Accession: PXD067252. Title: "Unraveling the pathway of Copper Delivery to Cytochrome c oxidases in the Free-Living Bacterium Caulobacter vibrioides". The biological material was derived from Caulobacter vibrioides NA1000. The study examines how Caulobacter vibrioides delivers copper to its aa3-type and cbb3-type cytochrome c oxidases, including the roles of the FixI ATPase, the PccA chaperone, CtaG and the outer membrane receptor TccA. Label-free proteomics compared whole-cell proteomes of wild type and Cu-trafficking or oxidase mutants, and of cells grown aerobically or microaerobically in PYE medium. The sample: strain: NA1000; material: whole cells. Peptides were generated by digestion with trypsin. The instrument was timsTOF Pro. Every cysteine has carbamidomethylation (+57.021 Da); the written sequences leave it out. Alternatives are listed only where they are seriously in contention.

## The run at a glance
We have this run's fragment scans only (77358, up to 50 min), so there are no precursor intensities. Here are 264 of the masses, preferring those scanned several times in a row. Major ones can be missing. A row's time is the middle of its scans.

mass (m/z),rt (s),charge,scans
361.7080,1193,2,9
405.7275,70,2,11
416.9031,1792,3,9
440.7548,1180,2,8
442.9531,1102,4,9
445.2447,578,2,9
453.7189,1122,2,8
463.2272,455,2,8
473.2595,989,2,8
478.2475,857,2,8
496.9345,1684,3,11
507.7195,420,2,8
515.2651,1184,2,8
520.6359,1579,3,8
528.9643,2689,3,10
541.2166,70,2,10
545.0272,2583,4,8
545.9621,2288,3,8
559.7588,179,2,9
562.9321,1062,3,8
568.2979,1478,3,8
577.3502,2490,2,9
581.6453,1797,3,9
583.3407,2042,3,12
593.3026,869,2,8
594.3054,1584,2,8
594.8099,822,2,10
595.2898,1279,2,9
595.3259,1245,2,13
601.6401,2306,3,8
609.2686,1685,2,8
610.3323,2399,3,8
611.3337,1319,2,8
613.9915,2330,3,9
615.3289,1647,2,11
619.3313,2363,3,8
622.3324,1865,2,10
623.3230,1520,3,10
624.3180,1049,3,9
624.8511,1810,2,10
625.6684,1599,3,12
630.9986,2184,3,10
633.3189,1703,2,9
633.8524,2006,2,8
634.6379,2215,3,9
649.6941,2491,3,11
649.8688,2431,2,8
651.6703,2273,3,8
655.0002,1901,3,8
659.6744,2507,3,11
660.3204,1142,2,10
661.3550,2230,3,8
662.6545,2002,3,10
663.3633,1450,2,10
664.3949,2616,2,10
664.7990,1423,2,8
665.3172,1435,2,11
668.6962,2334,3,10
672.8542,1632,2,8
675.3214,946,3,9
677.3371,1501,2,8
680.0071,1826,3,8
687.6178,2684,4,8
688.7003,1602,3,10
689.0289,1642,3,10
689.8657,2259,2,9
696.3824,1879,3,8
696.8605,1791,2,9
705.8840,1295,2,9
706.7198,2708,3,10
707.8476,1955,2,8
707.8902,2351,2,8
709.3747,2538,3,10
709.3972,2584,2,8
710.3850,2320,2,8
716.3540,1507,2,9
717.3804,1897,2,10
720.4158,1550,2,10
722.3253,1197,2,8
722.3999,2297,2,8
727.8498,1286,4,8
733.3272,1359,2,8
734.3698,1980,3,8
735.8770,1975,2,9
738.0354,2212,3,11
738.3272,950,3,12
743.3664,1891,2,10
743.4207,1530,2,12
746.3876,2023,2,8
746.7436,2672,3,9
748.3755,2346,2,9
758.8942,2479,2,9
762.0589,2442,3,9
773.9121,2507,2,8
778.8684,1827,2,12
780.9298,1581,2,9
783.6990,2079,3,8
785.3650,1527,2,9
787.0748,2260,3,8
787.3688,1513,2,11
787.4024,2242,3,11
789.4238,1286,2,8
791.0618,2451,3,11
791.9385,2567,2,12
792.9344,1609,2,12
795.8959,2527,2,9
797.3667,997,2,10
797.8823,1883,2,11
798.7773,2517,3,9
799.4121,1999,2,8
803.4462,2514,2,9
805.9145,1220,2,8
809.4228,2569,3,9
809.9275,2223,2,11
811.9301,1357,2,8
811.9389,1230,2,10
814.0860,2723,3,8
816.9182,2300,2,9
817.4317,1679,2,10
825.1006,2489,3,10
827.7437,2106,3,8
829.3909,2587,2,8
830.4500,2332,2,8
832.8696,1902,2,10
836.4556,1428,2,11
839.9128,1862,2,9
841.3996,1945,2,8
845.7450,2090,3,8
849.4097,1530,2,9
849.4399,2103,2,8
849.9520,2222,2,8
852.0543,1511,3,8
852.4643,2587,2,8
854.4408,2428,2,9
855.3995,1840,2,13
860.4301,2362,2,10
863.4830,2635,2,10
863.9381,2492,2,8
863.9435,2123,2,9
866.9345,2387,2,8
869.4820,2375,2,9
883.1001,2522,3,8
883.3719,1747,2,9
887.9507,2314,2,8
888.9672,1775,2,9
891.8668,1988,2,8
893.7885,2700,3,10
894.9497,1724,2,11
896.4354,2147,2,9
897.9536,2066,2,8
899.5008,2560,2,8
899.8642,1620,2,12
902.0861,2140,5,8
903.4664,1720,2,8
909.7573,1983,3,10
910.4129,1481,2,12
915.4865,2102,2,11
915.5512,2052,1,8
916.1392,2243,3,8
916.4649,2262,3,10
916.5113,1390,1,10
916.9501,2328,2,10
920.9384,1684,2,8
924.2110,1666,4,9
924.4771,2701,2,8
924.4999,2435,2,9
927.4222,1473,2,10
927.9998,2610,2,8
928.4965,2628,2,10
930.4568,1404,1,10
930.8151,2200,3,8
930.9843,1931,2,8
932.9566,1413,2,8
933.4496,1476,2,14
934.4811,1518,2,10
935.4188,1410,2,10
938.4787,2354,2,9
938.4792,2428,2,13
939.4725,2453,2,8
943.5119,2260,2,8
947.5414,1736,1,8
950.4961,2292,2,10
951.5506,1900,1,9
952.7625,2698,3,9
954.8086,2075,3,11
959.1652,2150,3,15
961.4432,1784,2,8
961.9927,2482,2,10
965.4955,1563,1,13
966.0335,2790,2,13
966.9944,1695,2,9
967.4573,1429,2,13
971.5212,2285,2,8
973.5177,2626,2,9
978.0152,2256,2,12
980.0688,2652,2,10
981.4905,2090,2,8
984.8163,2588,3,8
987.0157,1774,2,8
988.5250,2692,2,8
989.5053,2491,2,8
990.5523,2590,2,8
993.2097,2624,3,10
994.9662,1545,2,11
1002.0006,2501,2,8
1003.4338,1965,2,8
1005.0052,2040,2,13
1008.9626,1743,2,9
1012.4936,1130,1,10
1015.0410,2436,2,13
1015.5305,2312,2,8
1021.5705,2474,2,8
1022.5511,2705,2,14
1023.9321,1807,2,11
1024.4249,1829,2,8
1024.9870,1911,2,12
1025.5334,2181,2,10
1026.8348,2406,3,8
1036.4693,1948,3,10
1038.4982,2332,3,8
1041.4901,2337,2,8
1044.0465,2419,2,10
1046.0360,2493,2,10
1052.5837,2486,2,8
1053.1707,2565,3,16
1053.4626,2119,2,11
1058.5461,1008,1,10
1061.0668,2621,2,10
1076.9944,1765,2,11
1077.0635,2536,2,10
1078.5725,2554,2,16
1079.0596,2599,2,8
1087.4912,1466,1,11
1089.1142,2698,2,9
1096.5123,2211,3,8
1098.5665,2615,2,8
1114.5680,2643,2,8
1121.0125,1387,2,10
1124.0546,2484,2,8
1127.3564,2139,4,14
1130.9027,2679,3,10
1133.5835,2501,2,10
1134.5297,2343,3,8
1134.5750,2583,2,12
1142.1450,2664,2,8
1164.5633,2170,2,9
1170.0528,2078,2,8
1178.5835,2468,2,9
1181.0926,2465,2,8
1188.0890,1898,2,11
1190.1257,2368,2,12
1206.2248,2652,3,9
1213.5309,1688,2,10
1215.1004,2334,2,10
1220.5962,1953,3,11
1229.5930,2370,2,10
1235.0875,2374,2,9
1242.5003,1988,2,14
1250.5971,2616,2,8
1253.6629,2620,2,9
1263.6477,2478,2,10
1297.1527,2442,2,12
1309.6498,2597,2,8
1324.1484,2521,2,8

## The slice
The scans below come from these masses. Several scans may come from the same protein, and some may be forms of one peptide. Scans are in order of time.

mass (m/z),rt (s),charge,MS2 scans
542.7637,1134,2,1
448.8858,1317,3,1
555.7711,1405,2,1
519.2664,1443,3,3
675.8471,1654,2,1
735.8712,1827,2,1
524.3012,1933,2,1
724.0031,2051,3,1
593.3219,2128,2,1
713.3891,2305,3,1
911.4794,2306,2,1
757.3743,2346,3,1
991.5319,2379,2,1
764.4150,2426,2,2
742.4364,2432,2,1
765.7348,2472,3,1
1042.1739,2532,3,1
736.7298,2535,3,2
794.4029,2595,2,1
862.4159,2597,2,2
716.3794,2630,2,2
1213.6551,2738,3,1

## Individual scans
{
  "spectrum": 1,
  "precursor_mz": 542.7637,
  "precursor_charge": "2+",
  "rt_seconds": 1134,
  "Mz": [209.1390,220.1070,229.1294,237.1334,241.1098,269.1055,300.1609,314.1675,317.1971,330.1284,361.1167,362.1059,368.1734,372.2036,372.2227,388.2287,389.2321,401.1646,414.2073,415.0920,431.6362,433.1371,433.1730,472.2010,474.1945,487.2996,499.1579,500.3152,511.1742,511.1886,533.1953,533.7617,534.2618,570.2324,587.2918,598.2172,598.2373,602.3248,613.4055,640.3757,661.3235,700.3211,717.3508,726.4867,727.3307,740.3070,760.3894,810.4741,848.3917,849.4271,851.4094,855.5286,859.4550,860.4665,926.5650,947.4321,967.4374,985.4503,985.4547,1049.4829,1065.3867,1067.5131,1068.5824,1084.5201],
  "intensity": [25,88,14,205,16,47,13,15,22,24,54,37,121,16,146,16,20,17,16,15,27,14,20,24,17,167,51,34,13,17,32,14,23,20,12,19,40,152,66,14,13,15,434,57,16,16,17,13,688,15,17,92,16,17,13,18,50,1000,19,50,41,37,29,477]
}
Peptide: VHMDDVAAAR
Match confidence: 99%
Alternative assignments: none
Explained peaks: [(985.45, "y9"), (848.39, "y8"), (1084.52, "p"), (717.35, "y7"), (237.13, "b2"), (487.30, "y5"), (602.32, "y6"), (368.17, "b3"), (499.16, "int(HMDD)"), (967.44, "y9-H2O"), (269.11, "int(HM)"), (598.24, "b5"), (209.14, "a2"), (330.13, "int(DDV)"), (317.20, "y3"), (570.23, "a5"), (401.16, "int(DDVA)"), (241.11, "int(HM-CO)"), (388.23, "y4"), (700.32, "y7-NH3"), (533.76, "p-H2O++"), (229.13, "y2-NH3"), (300.16, "y3-NH3")]

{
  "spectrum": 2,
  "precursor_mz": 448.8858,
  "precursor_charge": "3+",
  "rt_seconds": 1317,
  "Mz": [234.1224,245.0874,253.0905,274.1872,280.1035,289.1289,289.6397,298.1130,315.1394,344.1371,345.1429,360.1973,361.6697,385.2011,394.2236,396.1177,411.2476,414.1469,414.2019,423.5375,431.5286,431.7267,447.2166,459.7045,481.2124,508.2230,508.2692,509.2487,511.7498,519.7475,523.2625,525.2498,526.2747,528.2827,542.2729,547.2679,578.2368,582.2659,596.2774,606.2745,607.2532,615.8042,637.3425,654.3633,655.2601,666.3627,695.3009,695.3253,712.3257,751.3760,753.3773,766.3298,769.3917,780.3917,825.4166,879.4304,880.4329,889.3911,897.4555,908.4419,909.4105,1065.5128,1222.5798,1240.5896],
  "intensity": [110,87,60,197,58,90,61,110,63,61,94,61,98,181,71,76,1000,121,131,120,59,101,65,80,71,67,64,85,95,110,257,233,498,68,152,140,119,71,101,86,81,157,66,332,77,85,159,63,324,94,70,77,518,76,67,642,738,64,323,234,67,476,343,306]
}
Peptide: NFWQDKDHVR
Match confidence: 99%
Alternative assignments: none
Explained peaks: [(411.25, "y3"), (880.43, "y7-NH3"), (879.43, "y7-H2O"), (769.39, "y6"), (526.27, "y4"), (1065.51, "y8-H2O"), (654.36, "y5"), (897.46, "y7"), (274.19, "y2"), (385.20, "y6++"), (615.80, "y9++"), (542.27, "y8++"), (234.12, "a2"), (751.38, "y6-H2O"), (245.09, "b2-NH3"), (509.25, "y4-NH3"), (394.22, "y3-NH3"), (637.34, "y5-NH3"), (508.27, "y4-H2O")]

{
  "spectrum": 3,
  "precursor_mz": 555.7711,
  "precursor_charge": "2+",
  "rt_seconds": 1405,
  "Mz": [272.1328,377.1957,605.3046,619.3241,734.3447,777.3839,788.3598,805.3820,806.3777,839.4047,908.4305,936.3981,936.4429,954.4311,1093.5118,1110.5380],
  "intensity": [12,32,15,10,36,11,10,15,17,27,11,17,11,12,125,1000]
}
Peptide: RDGYLEAMR
Match confidence: 90%
Alternative assignments: none
Explained peaks: [(1110.54, "p"), (734.34, "b6"), (377.20, "y3"), (839.40, "y7"), (805.38, "b7"), (605.30, "b5"), (272.13, "b2"), (954.43, "y8"), (777.38, "a7"), (788.36, "b7-NH3"), (619.32, "y5")]

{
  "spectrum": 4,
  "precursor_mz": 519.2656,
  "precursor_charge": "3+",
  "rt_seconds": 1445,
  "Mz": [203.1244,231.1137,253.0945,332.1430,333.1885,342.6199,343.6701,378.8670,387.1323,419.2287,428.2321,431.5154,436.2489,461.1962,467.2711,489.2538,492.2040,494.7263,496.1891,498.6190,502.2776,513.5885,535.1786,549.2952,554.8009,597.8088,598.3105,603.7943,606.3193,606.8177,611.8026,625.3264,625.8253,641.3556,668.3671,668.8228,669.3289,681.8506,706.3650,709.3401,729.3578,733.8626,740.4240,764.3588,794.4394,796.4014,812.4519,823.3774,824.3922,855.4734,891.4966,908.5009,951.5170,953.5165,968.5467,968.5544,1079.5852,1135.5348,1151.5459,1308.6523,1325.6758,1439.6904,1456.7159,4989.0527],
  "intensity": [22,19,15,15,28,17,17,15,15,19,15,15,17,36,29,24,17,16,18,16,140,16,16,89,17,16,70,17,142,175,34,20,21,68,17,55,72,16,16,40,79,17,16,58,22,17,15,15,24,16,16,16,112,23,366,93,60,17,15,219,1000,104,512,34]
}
Peptide: VMNNEPNVRPVMR
Match confidence: 99%
Alternative assignments: none
Explained peaks: [(1325.68, "y11"), (1456.72, "y12"), (968.55, "y8"), (1308.65, "y11-NH3"), (606.82, "y10++ isotope"), (606.32, "y10++"), (502.28, "y4"), (951.52, "y8-NH3"), (1439.69, "y12-NH3"), (549.30, "y9++"), (641.36, "y5-NH3"), (1079.59, "y9-H2O"), (467.27, "int(PNVR)"), (203.12, "a2"), (625.83, "b11++"), (231.11, "b2"), (436.25, "y7++"), (513.59, "p-NH3+++"), (740.42, "y6-NH3"), (597.81, "y10-NH3++"), (1151.55, "b10")]

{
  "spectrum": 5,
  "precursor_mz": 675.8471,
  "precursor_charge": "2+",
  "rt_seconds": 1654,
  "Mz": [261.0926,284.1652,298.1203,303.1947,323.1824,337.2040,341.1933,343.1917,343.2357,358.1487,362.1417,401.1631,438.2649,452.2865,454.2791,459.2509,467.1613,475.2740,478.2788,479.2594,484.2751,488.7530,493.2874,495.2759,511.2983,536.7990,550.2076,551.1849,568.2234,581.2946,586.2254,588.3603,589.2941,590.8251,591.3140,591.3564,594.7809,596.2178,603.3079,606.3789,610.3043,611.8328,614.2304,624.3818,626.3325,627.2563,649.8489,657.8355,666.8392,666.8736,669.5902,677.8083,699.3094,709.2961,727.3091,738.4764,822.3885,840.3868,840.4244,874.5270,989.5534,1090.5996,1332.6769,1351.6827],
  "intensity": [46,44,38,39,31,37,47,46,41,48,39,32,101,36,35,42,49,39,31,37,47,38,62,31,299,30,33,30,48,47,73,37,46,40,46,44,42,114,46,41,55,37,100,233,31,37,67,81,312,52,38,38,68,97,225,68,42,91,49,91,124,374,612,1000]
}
Peptide: EMTDHLIGLGHK
Match confidence: 99%
Alternative assignments: none
Explained peaks: [(1090.60, "y10"), (666.84, "p-H2O++"), (511.30, "y5"), (624.38, "y6"), (727.31, "b6"), (989.55, "y9"), (596.22, "b5-H2O"), (614.23, "b5"), (709.30, "b6-H2O"), (840.39, "b7"), (874.53, "y8"), (586.23, "a5"), (699.31, "a6"), (341.19, "y3"), (261.09, "b2"), (822.39, "b7-H2O"), (362.14, "b3"), (479.26, "int(DHLI)"), (454.28, "y4"), (495.28, "y9++"), (323.18, "y3-H2O"), (536.80, "y10-H2O++")]

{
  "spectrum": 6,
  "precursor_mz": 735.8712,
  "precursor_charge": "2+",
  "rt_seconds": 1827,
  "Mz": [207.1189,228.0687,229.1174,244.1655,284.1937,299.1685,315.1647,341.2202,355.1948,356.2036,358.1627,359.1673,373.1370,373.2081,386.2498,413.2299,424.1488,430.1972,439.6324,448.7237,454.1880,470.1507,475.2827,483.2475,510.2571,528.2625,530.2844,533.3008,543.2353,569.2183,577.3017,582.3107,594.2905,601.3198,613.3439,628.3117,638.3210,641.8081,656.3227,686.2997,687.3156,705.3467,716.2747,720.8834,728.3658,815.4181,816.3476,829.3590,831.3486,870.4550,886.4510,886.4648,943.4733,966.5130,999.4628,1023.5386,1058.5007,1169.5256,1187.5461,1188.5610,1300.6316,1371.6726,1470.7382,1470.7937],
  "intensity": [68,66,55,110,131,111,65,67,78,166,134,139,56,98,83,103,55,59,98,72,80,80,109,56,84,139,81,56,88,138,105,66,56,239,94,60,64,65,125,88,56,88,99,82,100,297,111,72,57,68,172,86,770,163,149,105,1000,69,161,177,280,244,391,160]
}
Peptide: VALEDGADVEVEPK
Match confidence: 99%
Alternative assignments: none
Explained peaks: [(1058.50, "y10"), (943.47, "y9"), (1470.74, "p"), (815.42, "y7"), (1300.63, "y12"), (1371.67, "y13"), (601.32, "y5"), (886.45, "y8"), (1187.55, "y11"), (999.46, "b10"), (528.26, "b5"), (358.16, "int(LED)"), (284.19, "b3"), (656.32, "b7"), (244.17, "y2"), (373.21, "y3"), (510.26, "b5-H2O"), (355.19, "y3-H2O"), (1169.53, "y11-H2O"), (641.81, "y12-H2O++"), (638.32, "b7-H2O"), (373.14, "int(EDGA)"), (229.12, "int(VE)")]

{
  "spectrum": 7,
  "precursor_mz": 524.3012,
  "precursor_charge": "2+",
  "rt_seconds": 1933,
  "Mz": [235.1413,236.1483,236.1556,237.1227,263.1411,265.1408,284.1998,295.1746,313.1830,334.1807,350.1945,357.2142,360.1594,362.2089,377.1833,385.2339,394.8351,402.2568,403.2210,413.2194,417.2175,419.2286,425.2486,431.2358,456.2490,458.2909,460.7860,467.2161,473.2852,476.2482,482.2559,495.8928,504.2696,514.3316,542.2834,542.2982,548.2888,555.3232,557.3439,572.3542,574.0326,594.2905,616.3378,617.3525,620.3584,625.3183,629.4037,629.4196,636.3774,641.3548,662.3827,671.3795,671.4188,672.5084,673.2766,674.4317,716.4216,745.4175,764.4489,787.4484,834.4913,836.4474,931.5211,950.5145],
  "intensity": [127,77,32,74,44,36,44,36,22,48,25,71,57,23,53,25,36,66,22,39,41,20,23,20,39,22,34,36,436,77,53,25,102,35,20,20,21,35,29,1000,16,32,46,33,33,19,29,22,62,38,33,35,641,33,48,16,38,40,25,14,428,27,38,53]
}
Peptide: GGVYVVANIR
Match confidence: 90%
Alternative assignments: none
Explained peaks: [(572.35, "y5"), (671.42, "y6"), (473.29, "y4"), (834.49, "y7"), (476.25, "b5"), (377.18, "b4"), (263.14, "int(VY)"), (456.25, "y4-NH3"), (555.32, "y5-NH3"), (362.21, "int(VYV)"), (419.23, "int(GVYV)")]

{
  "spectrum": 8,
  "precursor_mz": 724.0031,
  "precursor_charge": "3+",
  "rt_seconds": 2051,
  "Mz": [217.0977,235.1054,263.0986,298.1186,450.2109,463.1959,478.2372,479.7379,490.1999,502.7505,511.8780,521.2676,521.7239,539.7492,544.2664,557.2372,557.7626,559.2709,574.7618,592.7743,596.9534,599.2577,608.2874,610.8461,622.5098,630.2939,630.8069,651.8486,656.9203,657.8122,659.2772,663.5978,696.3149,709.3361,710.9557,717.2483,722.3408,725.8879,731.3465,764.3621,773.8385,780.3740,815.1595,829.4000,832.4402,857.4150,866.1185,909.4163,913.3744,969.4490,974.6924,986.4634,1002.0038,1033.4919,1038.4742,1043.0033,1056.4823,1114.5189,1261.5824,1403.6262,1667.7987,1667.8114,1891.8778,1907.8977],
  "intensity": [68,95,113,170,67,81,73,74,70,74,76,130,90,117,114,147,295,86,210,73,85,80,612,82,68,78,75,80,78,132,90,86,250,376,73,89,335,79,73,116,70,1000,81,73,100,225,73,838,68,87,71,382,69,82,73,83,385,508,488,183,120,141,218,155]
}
Peptide: FDASTHVVEQFEATSTDGTK
Match confidence: 90%
Alternative assignments: none
Explained peaks: [(780.37, "y8"), (909.42, "y9"), (608.29, "y6"), (1114.52, "b10"), (1261.58, "b11"), (1056.48, "y10"), (986.46, "b9"), (709.34, "y7"), (557.76, "b10++"), (857.42, "b8"), (1907.90, "y18"), (263.10, "b2"), (235.11, "a2"), (659.28, "b6"), (592.77, "y11++"), (1038.47, "y10-H2O")]

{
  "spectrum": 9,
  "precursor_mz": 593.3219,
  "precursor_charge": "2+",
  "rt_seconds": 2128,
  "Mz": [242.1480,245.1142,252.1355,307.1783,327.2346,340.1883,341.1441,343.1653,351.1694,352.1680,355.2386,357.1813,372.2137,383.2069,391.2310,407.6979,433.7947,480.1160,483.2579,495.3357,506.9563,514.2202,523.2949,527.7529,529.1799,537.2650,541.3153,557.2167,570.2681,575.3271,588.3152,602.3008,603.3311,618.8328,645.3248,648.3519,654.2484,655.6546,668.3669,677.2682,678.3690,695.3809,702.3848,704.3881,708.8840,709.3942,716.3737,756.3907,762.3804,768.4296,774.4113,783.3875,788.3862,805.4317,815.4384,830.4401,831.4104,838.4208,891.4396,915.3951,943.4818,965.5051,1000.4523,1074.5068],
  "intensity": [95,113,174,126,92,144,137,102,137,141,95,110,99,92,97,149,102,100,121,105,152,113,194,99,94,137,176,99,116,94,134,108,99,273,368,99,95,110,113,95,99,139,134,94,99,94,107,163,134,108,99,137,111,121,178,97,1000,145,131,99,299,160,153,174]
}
Peptide: VAALWGEGNLR
Match confidence: 90%
Alternative assignments: none
Explained peaks: [(831.41, "y7"), (645.32, "y6"), (523.29, "b5-H2O"), (541.32, "b5"), (407.70, "y7-NH3++"), (588.32, "y5"), (242.15, "b3"), (355.24, "b4")]

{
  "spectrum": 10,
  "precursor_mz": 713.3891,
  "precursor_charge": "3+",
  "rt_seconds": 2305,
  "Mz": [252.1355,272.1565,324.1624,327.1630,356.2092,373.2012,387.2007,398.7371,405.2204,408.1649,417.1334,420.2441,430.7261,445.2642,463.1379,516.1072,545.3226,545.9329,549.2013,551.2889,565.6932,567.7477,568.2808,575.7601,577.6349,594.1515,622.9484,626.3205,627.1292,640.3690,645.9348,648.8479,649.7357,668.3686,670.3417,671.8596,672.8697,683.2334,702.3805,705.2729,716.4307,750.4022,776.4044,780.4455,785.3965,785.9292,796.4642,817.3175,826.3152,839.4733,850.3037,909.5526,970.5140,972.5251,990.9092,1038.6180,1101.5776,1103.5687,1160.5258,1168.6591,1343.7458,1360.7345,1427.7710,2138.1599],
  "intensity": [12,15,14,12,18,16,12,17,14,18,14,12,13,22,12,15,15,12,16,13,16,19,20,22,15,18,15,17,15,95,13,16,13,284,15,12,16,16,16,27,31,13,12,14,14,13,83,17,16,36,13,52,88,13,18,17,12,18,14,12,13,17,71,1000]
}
Peptide: RIEQLAQMMQLKPIAPDR
Match confidence: 99%
Alternative assignments: none
Explained peaks: [(2138.16, "p"), (668.37, "y6"), (640.37, "b5"), (970.51, "b8"), (796.46, "y7"), (1427.77, "y12"), (909.55, "y8"), (839.47, "b7"), (356.21, "b6++"), (398.74, "y7++"), (551.29, "b9++"), (420.24, "b7++"), (671.86, "b11++"), (387.20, "y3"), (1168.66, "y10")]

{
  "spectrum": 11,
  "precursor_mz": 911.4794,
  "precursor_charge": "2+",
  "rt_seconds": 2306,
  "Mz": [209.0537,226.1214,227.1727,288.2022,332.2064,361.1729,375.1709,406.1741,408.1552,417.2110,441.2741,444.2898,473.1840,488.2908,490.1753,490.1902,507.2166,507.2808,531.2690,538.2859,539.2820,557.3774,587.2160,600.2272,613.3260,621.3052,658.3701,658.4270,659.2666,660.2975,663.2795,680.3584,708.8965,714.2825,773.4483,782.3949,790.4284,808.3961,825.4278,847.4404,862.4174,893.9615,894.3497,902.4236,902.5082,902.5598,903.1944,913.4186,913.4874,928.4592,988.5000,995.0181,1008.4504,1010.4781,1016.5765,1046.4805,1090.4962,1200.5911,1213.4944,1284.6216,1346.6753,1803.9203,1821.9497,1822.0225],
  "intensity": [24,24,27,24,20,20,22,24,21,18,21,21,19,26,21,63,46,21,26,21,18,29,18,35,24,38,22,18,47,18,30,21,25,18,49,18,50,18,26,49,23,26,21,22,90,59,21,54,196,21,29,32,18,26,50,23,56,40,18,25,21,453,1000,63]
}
Peptide: QNYTWLDKDTLLVGR
Match confidence: 90%
Alternative assignments: none
Explained peaks: [(1821.95, "p"), (490.19, "b4-NH3"), (790.43, "y13++"), (1016.58, "y9"), (847.44, "y14++"), (773.45, "y7"), (507.22, "b4"), (557.38, "y5"), (708.90, "y12++"), (406.17, "b3"), (658.37, "y11++"), (444.29, "y4"), (658.43, "y6")]

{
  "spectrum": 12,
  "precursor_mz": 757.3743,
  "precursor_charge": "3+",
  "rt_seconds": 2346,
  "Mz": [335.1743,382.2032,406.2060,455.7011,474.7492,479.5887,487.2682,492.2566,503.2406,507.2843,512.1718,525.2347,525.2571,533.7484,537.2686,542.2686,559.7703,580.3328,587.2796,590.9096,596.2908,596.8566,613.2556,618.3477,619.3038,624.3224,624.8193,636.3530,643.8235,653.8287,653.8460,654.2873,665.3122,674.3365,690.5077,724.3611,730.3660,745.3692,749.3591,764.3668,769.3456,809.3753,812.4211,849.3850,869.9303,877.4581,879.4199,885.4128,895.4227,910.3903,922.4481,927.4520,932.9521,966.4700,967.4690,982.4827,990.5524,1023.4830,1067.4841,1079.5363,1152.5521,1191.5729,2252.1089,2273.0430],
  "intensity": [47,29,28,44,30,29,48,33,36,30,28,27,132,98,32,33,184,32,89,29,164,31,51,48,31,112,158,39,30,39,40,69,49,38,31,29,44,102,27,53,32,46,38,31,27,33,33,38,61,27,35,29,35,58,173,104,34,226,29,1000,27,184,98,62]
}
Peptide: GALTHVGDGSAGPAPGLFCVAMGK
Match confidence: 90%
Alternative assignments: none
Explained peaks: [(1079.54, "y10"), (1023.48, "b12"), (1191.57, "b14"), (596.29, "b14++"), (624.82, "y12++ isotope"), (624.32, "y12++"), (982.48, "y9"), (587.28, "b14-H2O++"), (895.42, "b10"), (966.47, "b11"), (665.31, "y6"), (335.17, "y3"), (809.38, "y17-NH3++"), (674.34, "int(PGLFCV)"), (503.24, "b12-H2O++"), (932.95, "b20++")]

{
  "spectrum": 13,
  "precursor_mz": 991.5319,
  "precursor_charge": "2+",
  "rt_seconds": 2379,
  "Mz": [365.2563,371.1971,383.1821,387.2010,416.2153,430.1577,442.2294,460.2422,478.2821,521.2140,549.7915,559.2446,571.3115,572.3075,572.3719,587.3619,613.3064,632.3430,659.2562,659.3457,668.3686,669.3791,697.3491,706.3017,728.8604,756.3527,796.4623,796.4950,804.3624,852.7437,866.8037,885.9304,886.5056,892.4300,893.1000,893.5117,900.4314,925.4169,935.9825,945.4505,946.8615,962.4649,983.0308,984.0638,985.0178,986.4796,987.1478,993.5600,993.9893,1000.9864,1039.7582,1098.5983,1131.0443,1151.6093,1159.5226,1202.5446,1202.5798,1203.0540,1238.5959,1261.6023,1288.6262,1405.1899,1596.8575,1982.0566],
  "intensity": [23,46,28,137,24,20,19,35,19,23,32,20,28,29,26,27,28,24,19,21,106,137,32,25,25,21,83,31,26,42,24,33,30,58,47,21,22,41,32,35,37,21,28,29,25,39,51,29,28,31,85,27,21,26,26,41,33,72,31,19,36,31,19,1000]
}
Relative to scan 10, this peptide measures about 156.10 Da lighter. The peaks in common include scan 10's y3, y6 and y7.
Peptide: IEQLAQMMQLKPIAPDR
Match confidence: 90%
Alternative assignments: none
Explained peaks: [(1982.06, "p"), (387.20, "y3"), (668.37, "y6"), (796.46, "y7"), (371.20, "b3"), (945.45, "b8"), (983.03, "p-NH3++"), (571.31, "y5"), (1151.61, "y10-NH3")]

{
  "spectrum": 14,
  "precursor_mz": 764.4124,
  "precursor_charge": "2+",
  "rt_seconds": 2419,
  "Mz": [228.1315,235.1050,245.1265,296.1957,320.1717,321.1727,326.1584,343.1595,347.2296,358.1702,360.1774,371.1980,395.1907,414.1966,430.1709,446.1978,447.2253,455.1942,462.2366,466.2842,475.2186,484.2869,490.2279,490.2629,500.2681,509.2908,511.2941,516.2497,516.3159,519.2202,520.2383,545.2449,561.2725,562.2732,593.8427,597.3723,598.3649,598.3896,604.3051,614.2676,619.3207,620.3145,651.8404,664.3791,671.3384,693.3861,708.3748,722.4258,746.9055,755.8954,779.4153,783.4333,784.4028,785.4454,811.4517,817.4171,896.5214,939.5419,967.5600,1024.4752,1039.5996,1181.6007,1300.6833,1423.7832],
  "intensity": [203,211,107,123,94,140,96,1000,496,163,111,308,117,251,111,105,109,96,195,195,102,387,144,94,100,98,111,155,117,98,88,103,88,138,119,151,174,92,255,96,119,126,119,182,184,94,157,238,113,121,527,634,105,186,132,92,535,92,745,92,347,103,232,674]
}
Peptide: NLDFAAIADIHSIK
Match confidence: 99%
Alternative assignments: none
Explained peaks: [(343.16, "b3"), (967.56, "y9"), (783.43, "y7"), (896.52, "y8"), (347.23, "y3"), (484.29, "y4"), (1300.68, "y12"), (228.13, "b2"), (462.24, "a4"), (466.28, "y4-H2O"), (597.37, "y5"), (490.23, "b4"), (755.90, "p-NH3++"), (511.29, "y10-NH3++"), (447.23, "int(LDFA)"), (1181.60, "b11"), (561.27, "b5")]

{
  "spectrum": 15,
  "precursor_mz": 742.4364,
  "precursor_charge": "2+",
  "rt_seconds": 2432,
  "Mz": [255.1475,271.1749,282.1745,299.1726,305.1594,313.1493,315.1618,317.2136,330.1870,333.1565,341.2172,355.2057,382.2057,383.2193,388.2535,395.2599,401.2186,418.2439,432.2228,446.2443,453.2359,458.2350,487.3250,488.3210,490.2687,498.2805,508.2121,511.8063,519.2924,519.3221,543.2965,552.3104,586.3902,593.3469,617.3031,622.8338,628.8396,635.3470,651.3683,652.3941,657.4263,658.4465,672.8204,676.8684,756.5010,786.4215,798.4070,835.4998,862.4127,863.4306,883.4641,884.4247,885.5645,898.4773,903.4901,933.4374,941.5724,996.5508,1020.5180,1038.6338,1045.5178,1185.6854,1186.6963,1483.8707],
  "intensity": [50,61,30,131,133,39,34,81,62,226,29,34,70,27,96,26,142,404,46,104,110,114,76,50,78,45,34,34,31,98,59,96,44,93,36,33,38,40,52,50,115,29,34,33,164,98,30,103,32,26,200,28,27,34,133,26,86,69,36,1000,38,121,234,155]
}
Peptide: IGGAFPGQVAVVALGK
Match confidence: 99%
Alternative assignments: none
Explained peaks: [(1038.63, "y11"), (418.24, "a5"), (333.16, "int(GGAF)"), (756.50, "y8"), (299.17, "b4"), (1185.69, "y12"), (657.43, "y7"), (446.24, "b5"), (388.25, "y4"), (552.31, "int(PGQVAV)"), (593.35, "y12++"), (941.57, "y10"), (317.21, "y3"), (487.33, "y5"), (382.21, "int(PGQV)"), (271.17, "a4"), (543.30, "b6"), (586.39, "y6"), (898.48, "b10"), (341.22, "int(AVVA)")]

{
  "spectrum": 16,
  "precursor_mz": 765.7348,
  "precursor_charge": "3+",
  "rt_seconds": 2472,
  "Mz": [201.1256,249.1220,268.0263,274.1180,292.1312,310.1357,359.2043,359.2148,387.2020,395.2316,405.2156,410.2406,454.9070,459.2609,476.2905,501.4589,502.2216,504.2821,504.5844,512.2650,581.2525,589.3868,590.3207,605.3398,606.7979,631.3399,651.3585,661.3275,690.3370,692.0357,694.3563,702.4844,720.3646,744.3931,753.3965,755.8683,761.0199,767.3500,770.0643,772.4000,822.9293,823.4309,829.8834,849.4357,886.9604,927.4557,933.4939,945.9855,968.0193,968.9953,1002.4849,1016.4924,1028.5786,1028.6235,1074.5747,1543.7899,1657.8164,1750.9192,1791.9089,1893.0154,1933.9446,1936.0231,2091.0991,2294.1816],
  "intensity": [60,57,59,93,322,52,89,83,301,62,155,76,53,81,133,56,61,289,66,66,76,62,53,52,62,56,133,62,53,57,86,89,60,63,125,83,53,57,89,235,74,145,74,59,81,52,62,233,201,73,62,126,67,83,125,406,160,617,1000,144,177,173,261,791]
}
Peptide: FGSLVFTGVEDDPETLATLKR
Match confidence: 90%
Alternative assignments: none
Explained peaks: [(1791.91, "y16"), (1543.79, "y14"), (292.13, "b3"), (387.20, "b4-H2O"), (504.28, "b5"), (2091.10, "y19"), (772.40, "y14++"), (945.99, "y17++"), (405.22, "b4"), (823.43, "y15++ isotope"), (476.29, "a5"), (651.36, "b6"), (1074.57, "y20++"), (274.12, "b3-H2O"), (694.36, "y12++"), (1028.62, "y9"), (822.93, "y15++"), (201.13, "int(SL)"), (249.12, "int(FT)")]

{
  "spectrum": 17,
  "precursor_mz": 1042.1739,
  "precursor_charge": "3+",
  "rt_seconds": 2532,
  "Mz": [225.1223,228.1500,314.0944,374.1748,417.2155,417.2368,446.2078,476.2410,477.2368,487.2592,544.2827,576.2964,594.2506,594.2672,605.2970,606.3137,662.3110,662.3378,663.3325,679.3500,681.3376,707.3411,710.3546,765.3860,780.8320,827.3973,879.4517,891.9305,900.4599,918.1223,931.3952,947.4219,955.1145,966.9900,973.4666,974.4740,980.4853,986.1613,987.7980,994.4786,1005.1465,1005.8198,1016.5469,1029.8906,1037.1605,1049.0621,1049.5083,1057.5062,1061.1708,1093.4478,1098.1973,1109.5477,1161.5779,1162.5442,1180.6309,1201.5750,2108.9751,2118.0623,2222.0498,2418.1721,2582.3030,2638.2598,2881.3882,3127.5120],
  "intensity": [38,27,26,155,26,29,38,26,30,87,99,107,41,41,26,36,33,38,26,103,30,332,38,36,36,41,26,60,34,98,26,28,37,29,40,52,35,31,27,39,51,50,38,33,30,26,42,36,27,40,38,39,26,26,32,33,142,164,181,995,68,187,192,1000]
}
Peptide: LMELGYPVLYYENVDGGHAASANLAETAR
Match confidence: 90%
Alternative assignments: none
Explained peaks: [(2418.17, "y23"), (707.34, "b6"), (2638.26, "y25"), (2222.05, "y21"), (374.17, "b3"), (2108.98, "y20"), (679.35, "a6"), (544.28, "b5"), (487.26, "b4"), (891.93, "y18++"), (827.40, "y17++"), (973.47, "y19++"), (1016.55, "b9"), (606.31, "y12++"), (765.39, "int(PVLYYE)"), (1057.51, "y11-NH3"), (476.24, "y4"), (663.33, "y14++"), (417.22, "int(GYPV)")]

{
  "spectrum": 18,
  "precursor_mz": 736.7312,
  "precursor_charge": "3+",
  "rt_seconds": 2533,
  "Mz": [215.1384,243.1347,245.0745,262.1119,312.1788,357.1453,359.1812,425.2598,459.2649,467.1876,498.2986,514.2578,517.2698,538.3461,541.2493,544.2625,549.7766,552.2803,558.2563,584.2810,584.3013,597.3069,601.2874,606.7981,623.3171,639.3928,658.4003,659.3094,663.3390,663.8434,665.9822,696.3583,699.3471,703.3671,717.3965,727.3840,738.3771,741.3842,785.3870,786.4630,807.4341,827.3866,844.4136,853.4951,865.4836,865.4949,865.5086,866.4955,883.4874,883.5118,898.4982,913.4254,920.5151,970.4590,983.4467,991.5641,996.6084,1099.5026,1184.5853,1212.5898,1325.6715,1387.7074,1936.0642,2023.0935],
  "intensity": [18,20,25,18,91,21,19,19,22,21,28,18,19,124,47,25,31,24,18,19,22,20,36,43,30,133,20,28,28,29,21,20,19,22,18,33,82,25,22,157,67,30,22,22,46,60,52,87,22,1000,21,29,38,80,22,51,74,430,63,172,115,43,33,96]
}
Peptide: GGASTERPVDELLPFTLIHR
Match confidence: 99%
Alternative assignments: none
Explained peaks: [(883.51, "y7"), (1099.50, "b11"), (1212.59, "b12"), (786.46, "y6"), (639.39, "y5"), (538.35, "y4"), (1325.67, "b13"), (2023.09, "y17"), (312.18, "y2"), (866.50, "y7-NH3"), (970.46, "b10"), (996.61, "y8"), (1184.59, "a12"), (865.51, "y7-H2O"), (541.25, "b11-H2O++"), (606.80, "b12++"), (1936.06, "y16"), (663.84, "b13++ isotope"), (663.34, "b13++"), (659.31, "b7"), (853.50, "y14++"), (243.13, "int(EL)"), (425.26, "y3"), (215.14, "int(TL)")]

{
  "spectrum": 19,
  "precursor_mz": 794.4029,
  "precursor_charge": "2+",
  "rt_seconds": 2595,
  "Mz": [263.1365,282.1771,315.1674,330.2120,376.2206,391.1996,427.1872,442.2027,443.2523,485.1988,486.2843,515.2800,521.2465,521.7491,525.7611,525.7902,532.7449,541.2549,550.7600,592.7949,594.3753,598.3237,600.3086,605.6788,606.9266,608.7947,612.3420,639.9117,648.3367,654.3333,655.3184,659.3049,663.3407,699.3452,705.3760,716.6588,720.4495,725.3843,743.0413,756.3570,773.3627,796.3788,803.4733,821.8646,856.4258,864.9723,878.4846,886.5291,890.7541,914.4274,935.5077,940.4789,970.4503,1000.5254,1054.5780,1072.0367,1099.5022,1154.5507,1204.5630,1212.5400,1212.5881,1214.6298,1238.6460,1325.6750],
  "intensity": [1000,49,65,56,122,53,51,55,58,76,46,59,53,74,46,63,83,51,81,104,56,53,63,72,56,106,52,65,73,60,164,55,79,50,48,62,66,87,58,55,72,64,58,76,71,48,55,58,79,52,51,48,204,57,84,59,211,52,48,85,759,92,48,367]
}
Against scan 18, the neutral mass is about 620.38 Da lighter. The peaks in common include scan 18's b7, b10, b11, b12, b13 and b13++. Moved by the same mass: scan 18's y7 to 263.14 (y2 here), y8 to 376.22 (y3 here).
Peptide: GGASTERPVDELLPF
Match confidence: 99%
Alternative assignments: none
Explained peaks: [(263.14, "y2"), (1212.59, "b12"), (1325.68, "b13"), (1099.50, "b11"), (970.45, "b10"), (376.22, "y3"), (1214.63, "y10"), (663.34, "b13++"), (485.20, "b6-H2O"), (654.33, "b13-H2O++"), (659.30, "b7"), (756.36, "b8")]

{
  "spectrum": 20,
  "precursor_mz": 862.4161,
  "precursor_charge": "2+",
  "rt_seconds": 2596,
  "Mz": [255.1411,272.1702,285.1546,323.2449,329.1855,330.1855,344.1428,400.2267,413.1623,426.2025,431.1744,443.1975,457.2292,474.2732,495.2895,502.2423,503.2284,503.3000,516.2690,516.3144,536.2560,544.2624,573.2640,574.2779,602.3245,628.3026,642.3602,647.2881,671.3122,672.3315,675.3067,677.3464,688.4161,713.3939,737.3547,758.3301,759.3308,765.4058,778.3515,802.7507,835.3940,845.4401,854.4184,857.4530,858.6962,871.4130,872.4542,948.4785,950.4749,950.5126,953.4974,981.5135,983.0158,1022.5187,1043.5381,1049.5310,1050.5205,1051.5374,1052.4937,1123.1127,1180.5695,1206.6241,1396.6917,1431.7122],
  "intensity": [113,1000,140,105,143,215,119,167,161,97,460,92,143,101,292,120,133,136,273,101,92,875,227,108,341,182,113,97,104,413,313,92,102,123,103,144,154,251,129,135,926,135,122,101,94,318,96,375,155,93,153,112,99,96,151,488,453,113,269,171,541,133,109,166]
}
Peptide: SDLDLMTLYVADDPR
Match confidence: 99%
Alternative assignments: none
Explained peaks: [(272.17, "y2"), (835.39, "y7"), (544.26, "b5"), (1180.57, "y10"), (1049.53, "y9"), (431.17, "b4"), (672.33, "y6"), (948.48, "y8"), (871.41, "b8-H2O"), (675.31, "b6"), (516.27, "a5"), (1052.49, "b9"), (573.26, "y5"), (413.16, "b4-H2O"), (758.33, "b7-H2O"), (457.23, "int(DLDL)"), (344.14, "int(DLD)")]

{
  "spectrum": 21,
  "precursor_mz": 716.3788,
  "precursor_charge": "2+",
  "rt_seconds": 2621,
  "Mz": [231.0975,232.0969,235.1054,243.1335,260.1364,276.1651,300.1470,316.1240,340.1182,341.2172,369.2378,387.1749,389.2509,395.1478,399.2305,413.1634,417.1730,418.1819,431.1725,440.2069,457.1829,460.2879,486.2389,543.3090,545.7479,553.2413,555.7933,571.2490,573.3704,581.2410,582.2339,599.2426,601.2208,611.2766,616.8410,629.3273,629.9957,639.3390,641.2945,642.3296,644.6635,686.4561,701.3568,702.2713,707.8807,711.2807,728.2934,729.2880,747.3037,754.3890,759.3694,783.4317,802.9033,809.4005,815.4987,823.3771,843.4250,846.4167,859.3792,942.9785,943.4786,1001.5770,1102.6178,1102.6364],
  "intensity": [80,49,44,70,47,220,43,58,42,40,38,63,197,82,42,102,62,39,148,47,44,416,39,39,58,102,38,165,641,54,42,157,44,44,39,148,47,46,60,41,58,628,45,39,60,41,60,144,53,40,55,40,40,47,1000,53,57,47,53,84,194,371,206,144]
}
Peptide: EAETWELLALTR
Match confidence: 99%
Alternative assignments: none
Explained peaks: [(815.50, "y7"), (573.37, "y5"), (686.46, "y6"), (460.29, "y4"), (1001.58, "y8"), (276.17, "y2"), (1102.62, "y9"), (389.25, "y3"), (599.24, "b5-H2O"), (431.17, "b4"), (413.16, "b4-H2O"), (231.10, "int(ET)"), (243.13, "int(EL)"), (417.17, "int(ETW)"), (728.29, "b6-H2O"), (859.38, "b7"), (543.31, "y9-NH3++")]

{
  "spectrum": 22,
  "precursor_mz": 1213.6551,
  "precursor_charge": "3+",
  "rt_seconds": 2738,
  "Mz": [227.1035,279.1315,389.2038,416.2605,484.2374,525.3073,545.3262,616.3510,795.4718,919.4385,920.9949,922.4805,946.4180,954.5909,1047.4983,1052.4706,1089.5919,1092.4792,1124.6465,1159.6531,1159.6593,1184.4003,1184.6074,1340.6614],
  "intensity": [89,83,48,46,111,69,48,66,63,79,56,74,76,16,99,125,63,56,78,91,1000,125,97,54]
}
Peptide: TPIAAAPVAPEALAADAPEVLPDDALPPPPQVQGALR
Match confidence: 60%
Alternative assignments: none
Explained peaks: [(1159.66, "y11"), (227.10, "int(PE)"), (525.31, "b6"), (1089.59, "b12"), (416.26, "y4")]

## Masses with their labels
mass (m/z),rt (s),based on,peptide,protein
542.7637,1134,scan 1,VHMDDVAAAR,SalR-family ligand-binding transcriptional regulator (A0A0H3CAD0)
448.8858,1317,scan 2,NFWQDKDHVR,"Serine protease, peptidase family S9A (A0A0H3CD87)"
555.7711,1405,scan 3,RDGYLEAMR,SalR-family ligand-binding transcriptional regulator (A0A0H3CAD0)
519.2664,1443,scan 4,VMNNEPNVRPVMR,SalR-family ligand-binding transcriptional regulator (A0A0H3CAD0)
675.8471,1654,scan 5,EMTDHLIGLGHK,SalR-family ligand-binding transcriptional regulator (A0A0H3CAD0)
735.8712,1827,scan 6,VALEDGADVEVEPK,glnE
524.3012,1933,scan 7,GGVYVVANIR,"Serine protease, peptidase family S9A (A0A0H3CD87)"
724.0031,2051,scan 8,FDASTHVVEQFEATSTDGTK,"Serine protease, peptidase family S9A (A0A0H3CD87)"
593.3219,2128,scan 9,VAALWGEGNLR,glnE
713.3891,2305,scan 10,RIEQLAQMMQLKPIAPDR,ftsL
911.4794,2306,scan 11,QNYTWLDKDTLLVGR,"Serine protease, peptidase family S9A (A0A0H3CD87)"
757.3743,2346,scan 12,GALTHVGDGSAGPAPGLFCVAMGK,glnE
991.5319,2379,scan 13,IEQLAQMMQLKPIAPDR,ftsL
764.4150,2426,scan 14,NLDFAAIADIHSIK,glnE
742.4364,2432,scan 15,IGGAFPGQVAVVALGK,glnE
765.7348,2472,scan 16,FGSLVFTGVEDDPETLATLKR,glnE
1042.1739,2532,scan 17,LMELGYPVLYYENVDGGHAASANLAETAR,"Serine protease, peptidase family S9A (A0A0H3CD87)"
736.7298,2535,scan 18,GGASTERPVDELLPFTLIHR,SalR-family ligand-binding transcriptional regulator (A0A0H3CAD0)
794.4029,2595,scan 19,GGASTERPVDELLPF,SalR-family ligand-binding transcriptional regulator (A0A0H3CAD0)
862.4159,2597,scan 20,SDLDLMTLYVADDPR,glnE
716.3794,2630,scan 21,EAETWELLALTR,glnE
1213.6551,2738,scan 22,TPIAAAPVAPEALAADAPEVLPDDALPPPPQVQGALR (uncertain),"ftsL, if the peptide is right"

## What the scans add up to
- Scans 1, 3, 4, 5, 18 and 19: 6 peptides of SalR-family ligand-binding transcriptional regulator (CCNA_02401, A0A0H3CAD0). These scans cover residues 23-35, 170-191, 209-217 and 323-342 of its 350 residues.
- Scans 2, 7, 8, 11 and 17: 5 peptides of Serine protease, peptidase family S9A (CCNA_03802, A0A0H3CD87). These scans cover residues 111-120, 206-220, 453-472, 519-528 and 675-703 of its 718 residues.
- Scans 6, 9, 12, 14, 15, 16, 20 and 21: 8 peptides of Bifunctional glutamine synthetase adenylyltransferase/adenylyl-removing enzyme (glnE, Q9A4S7). These scans cover residues 181-204, 326-339, 447-457, 488-508, 696-711, 721-735, 799-810 and 934-947 of its 986 residues.
- Scans 10 and 13: 2 peptides of Cell division protein FtsL (ftsL, A0A0H3CB25). These scans cover residues 75-92 of its 147 residues. Scan 22 may belong here too.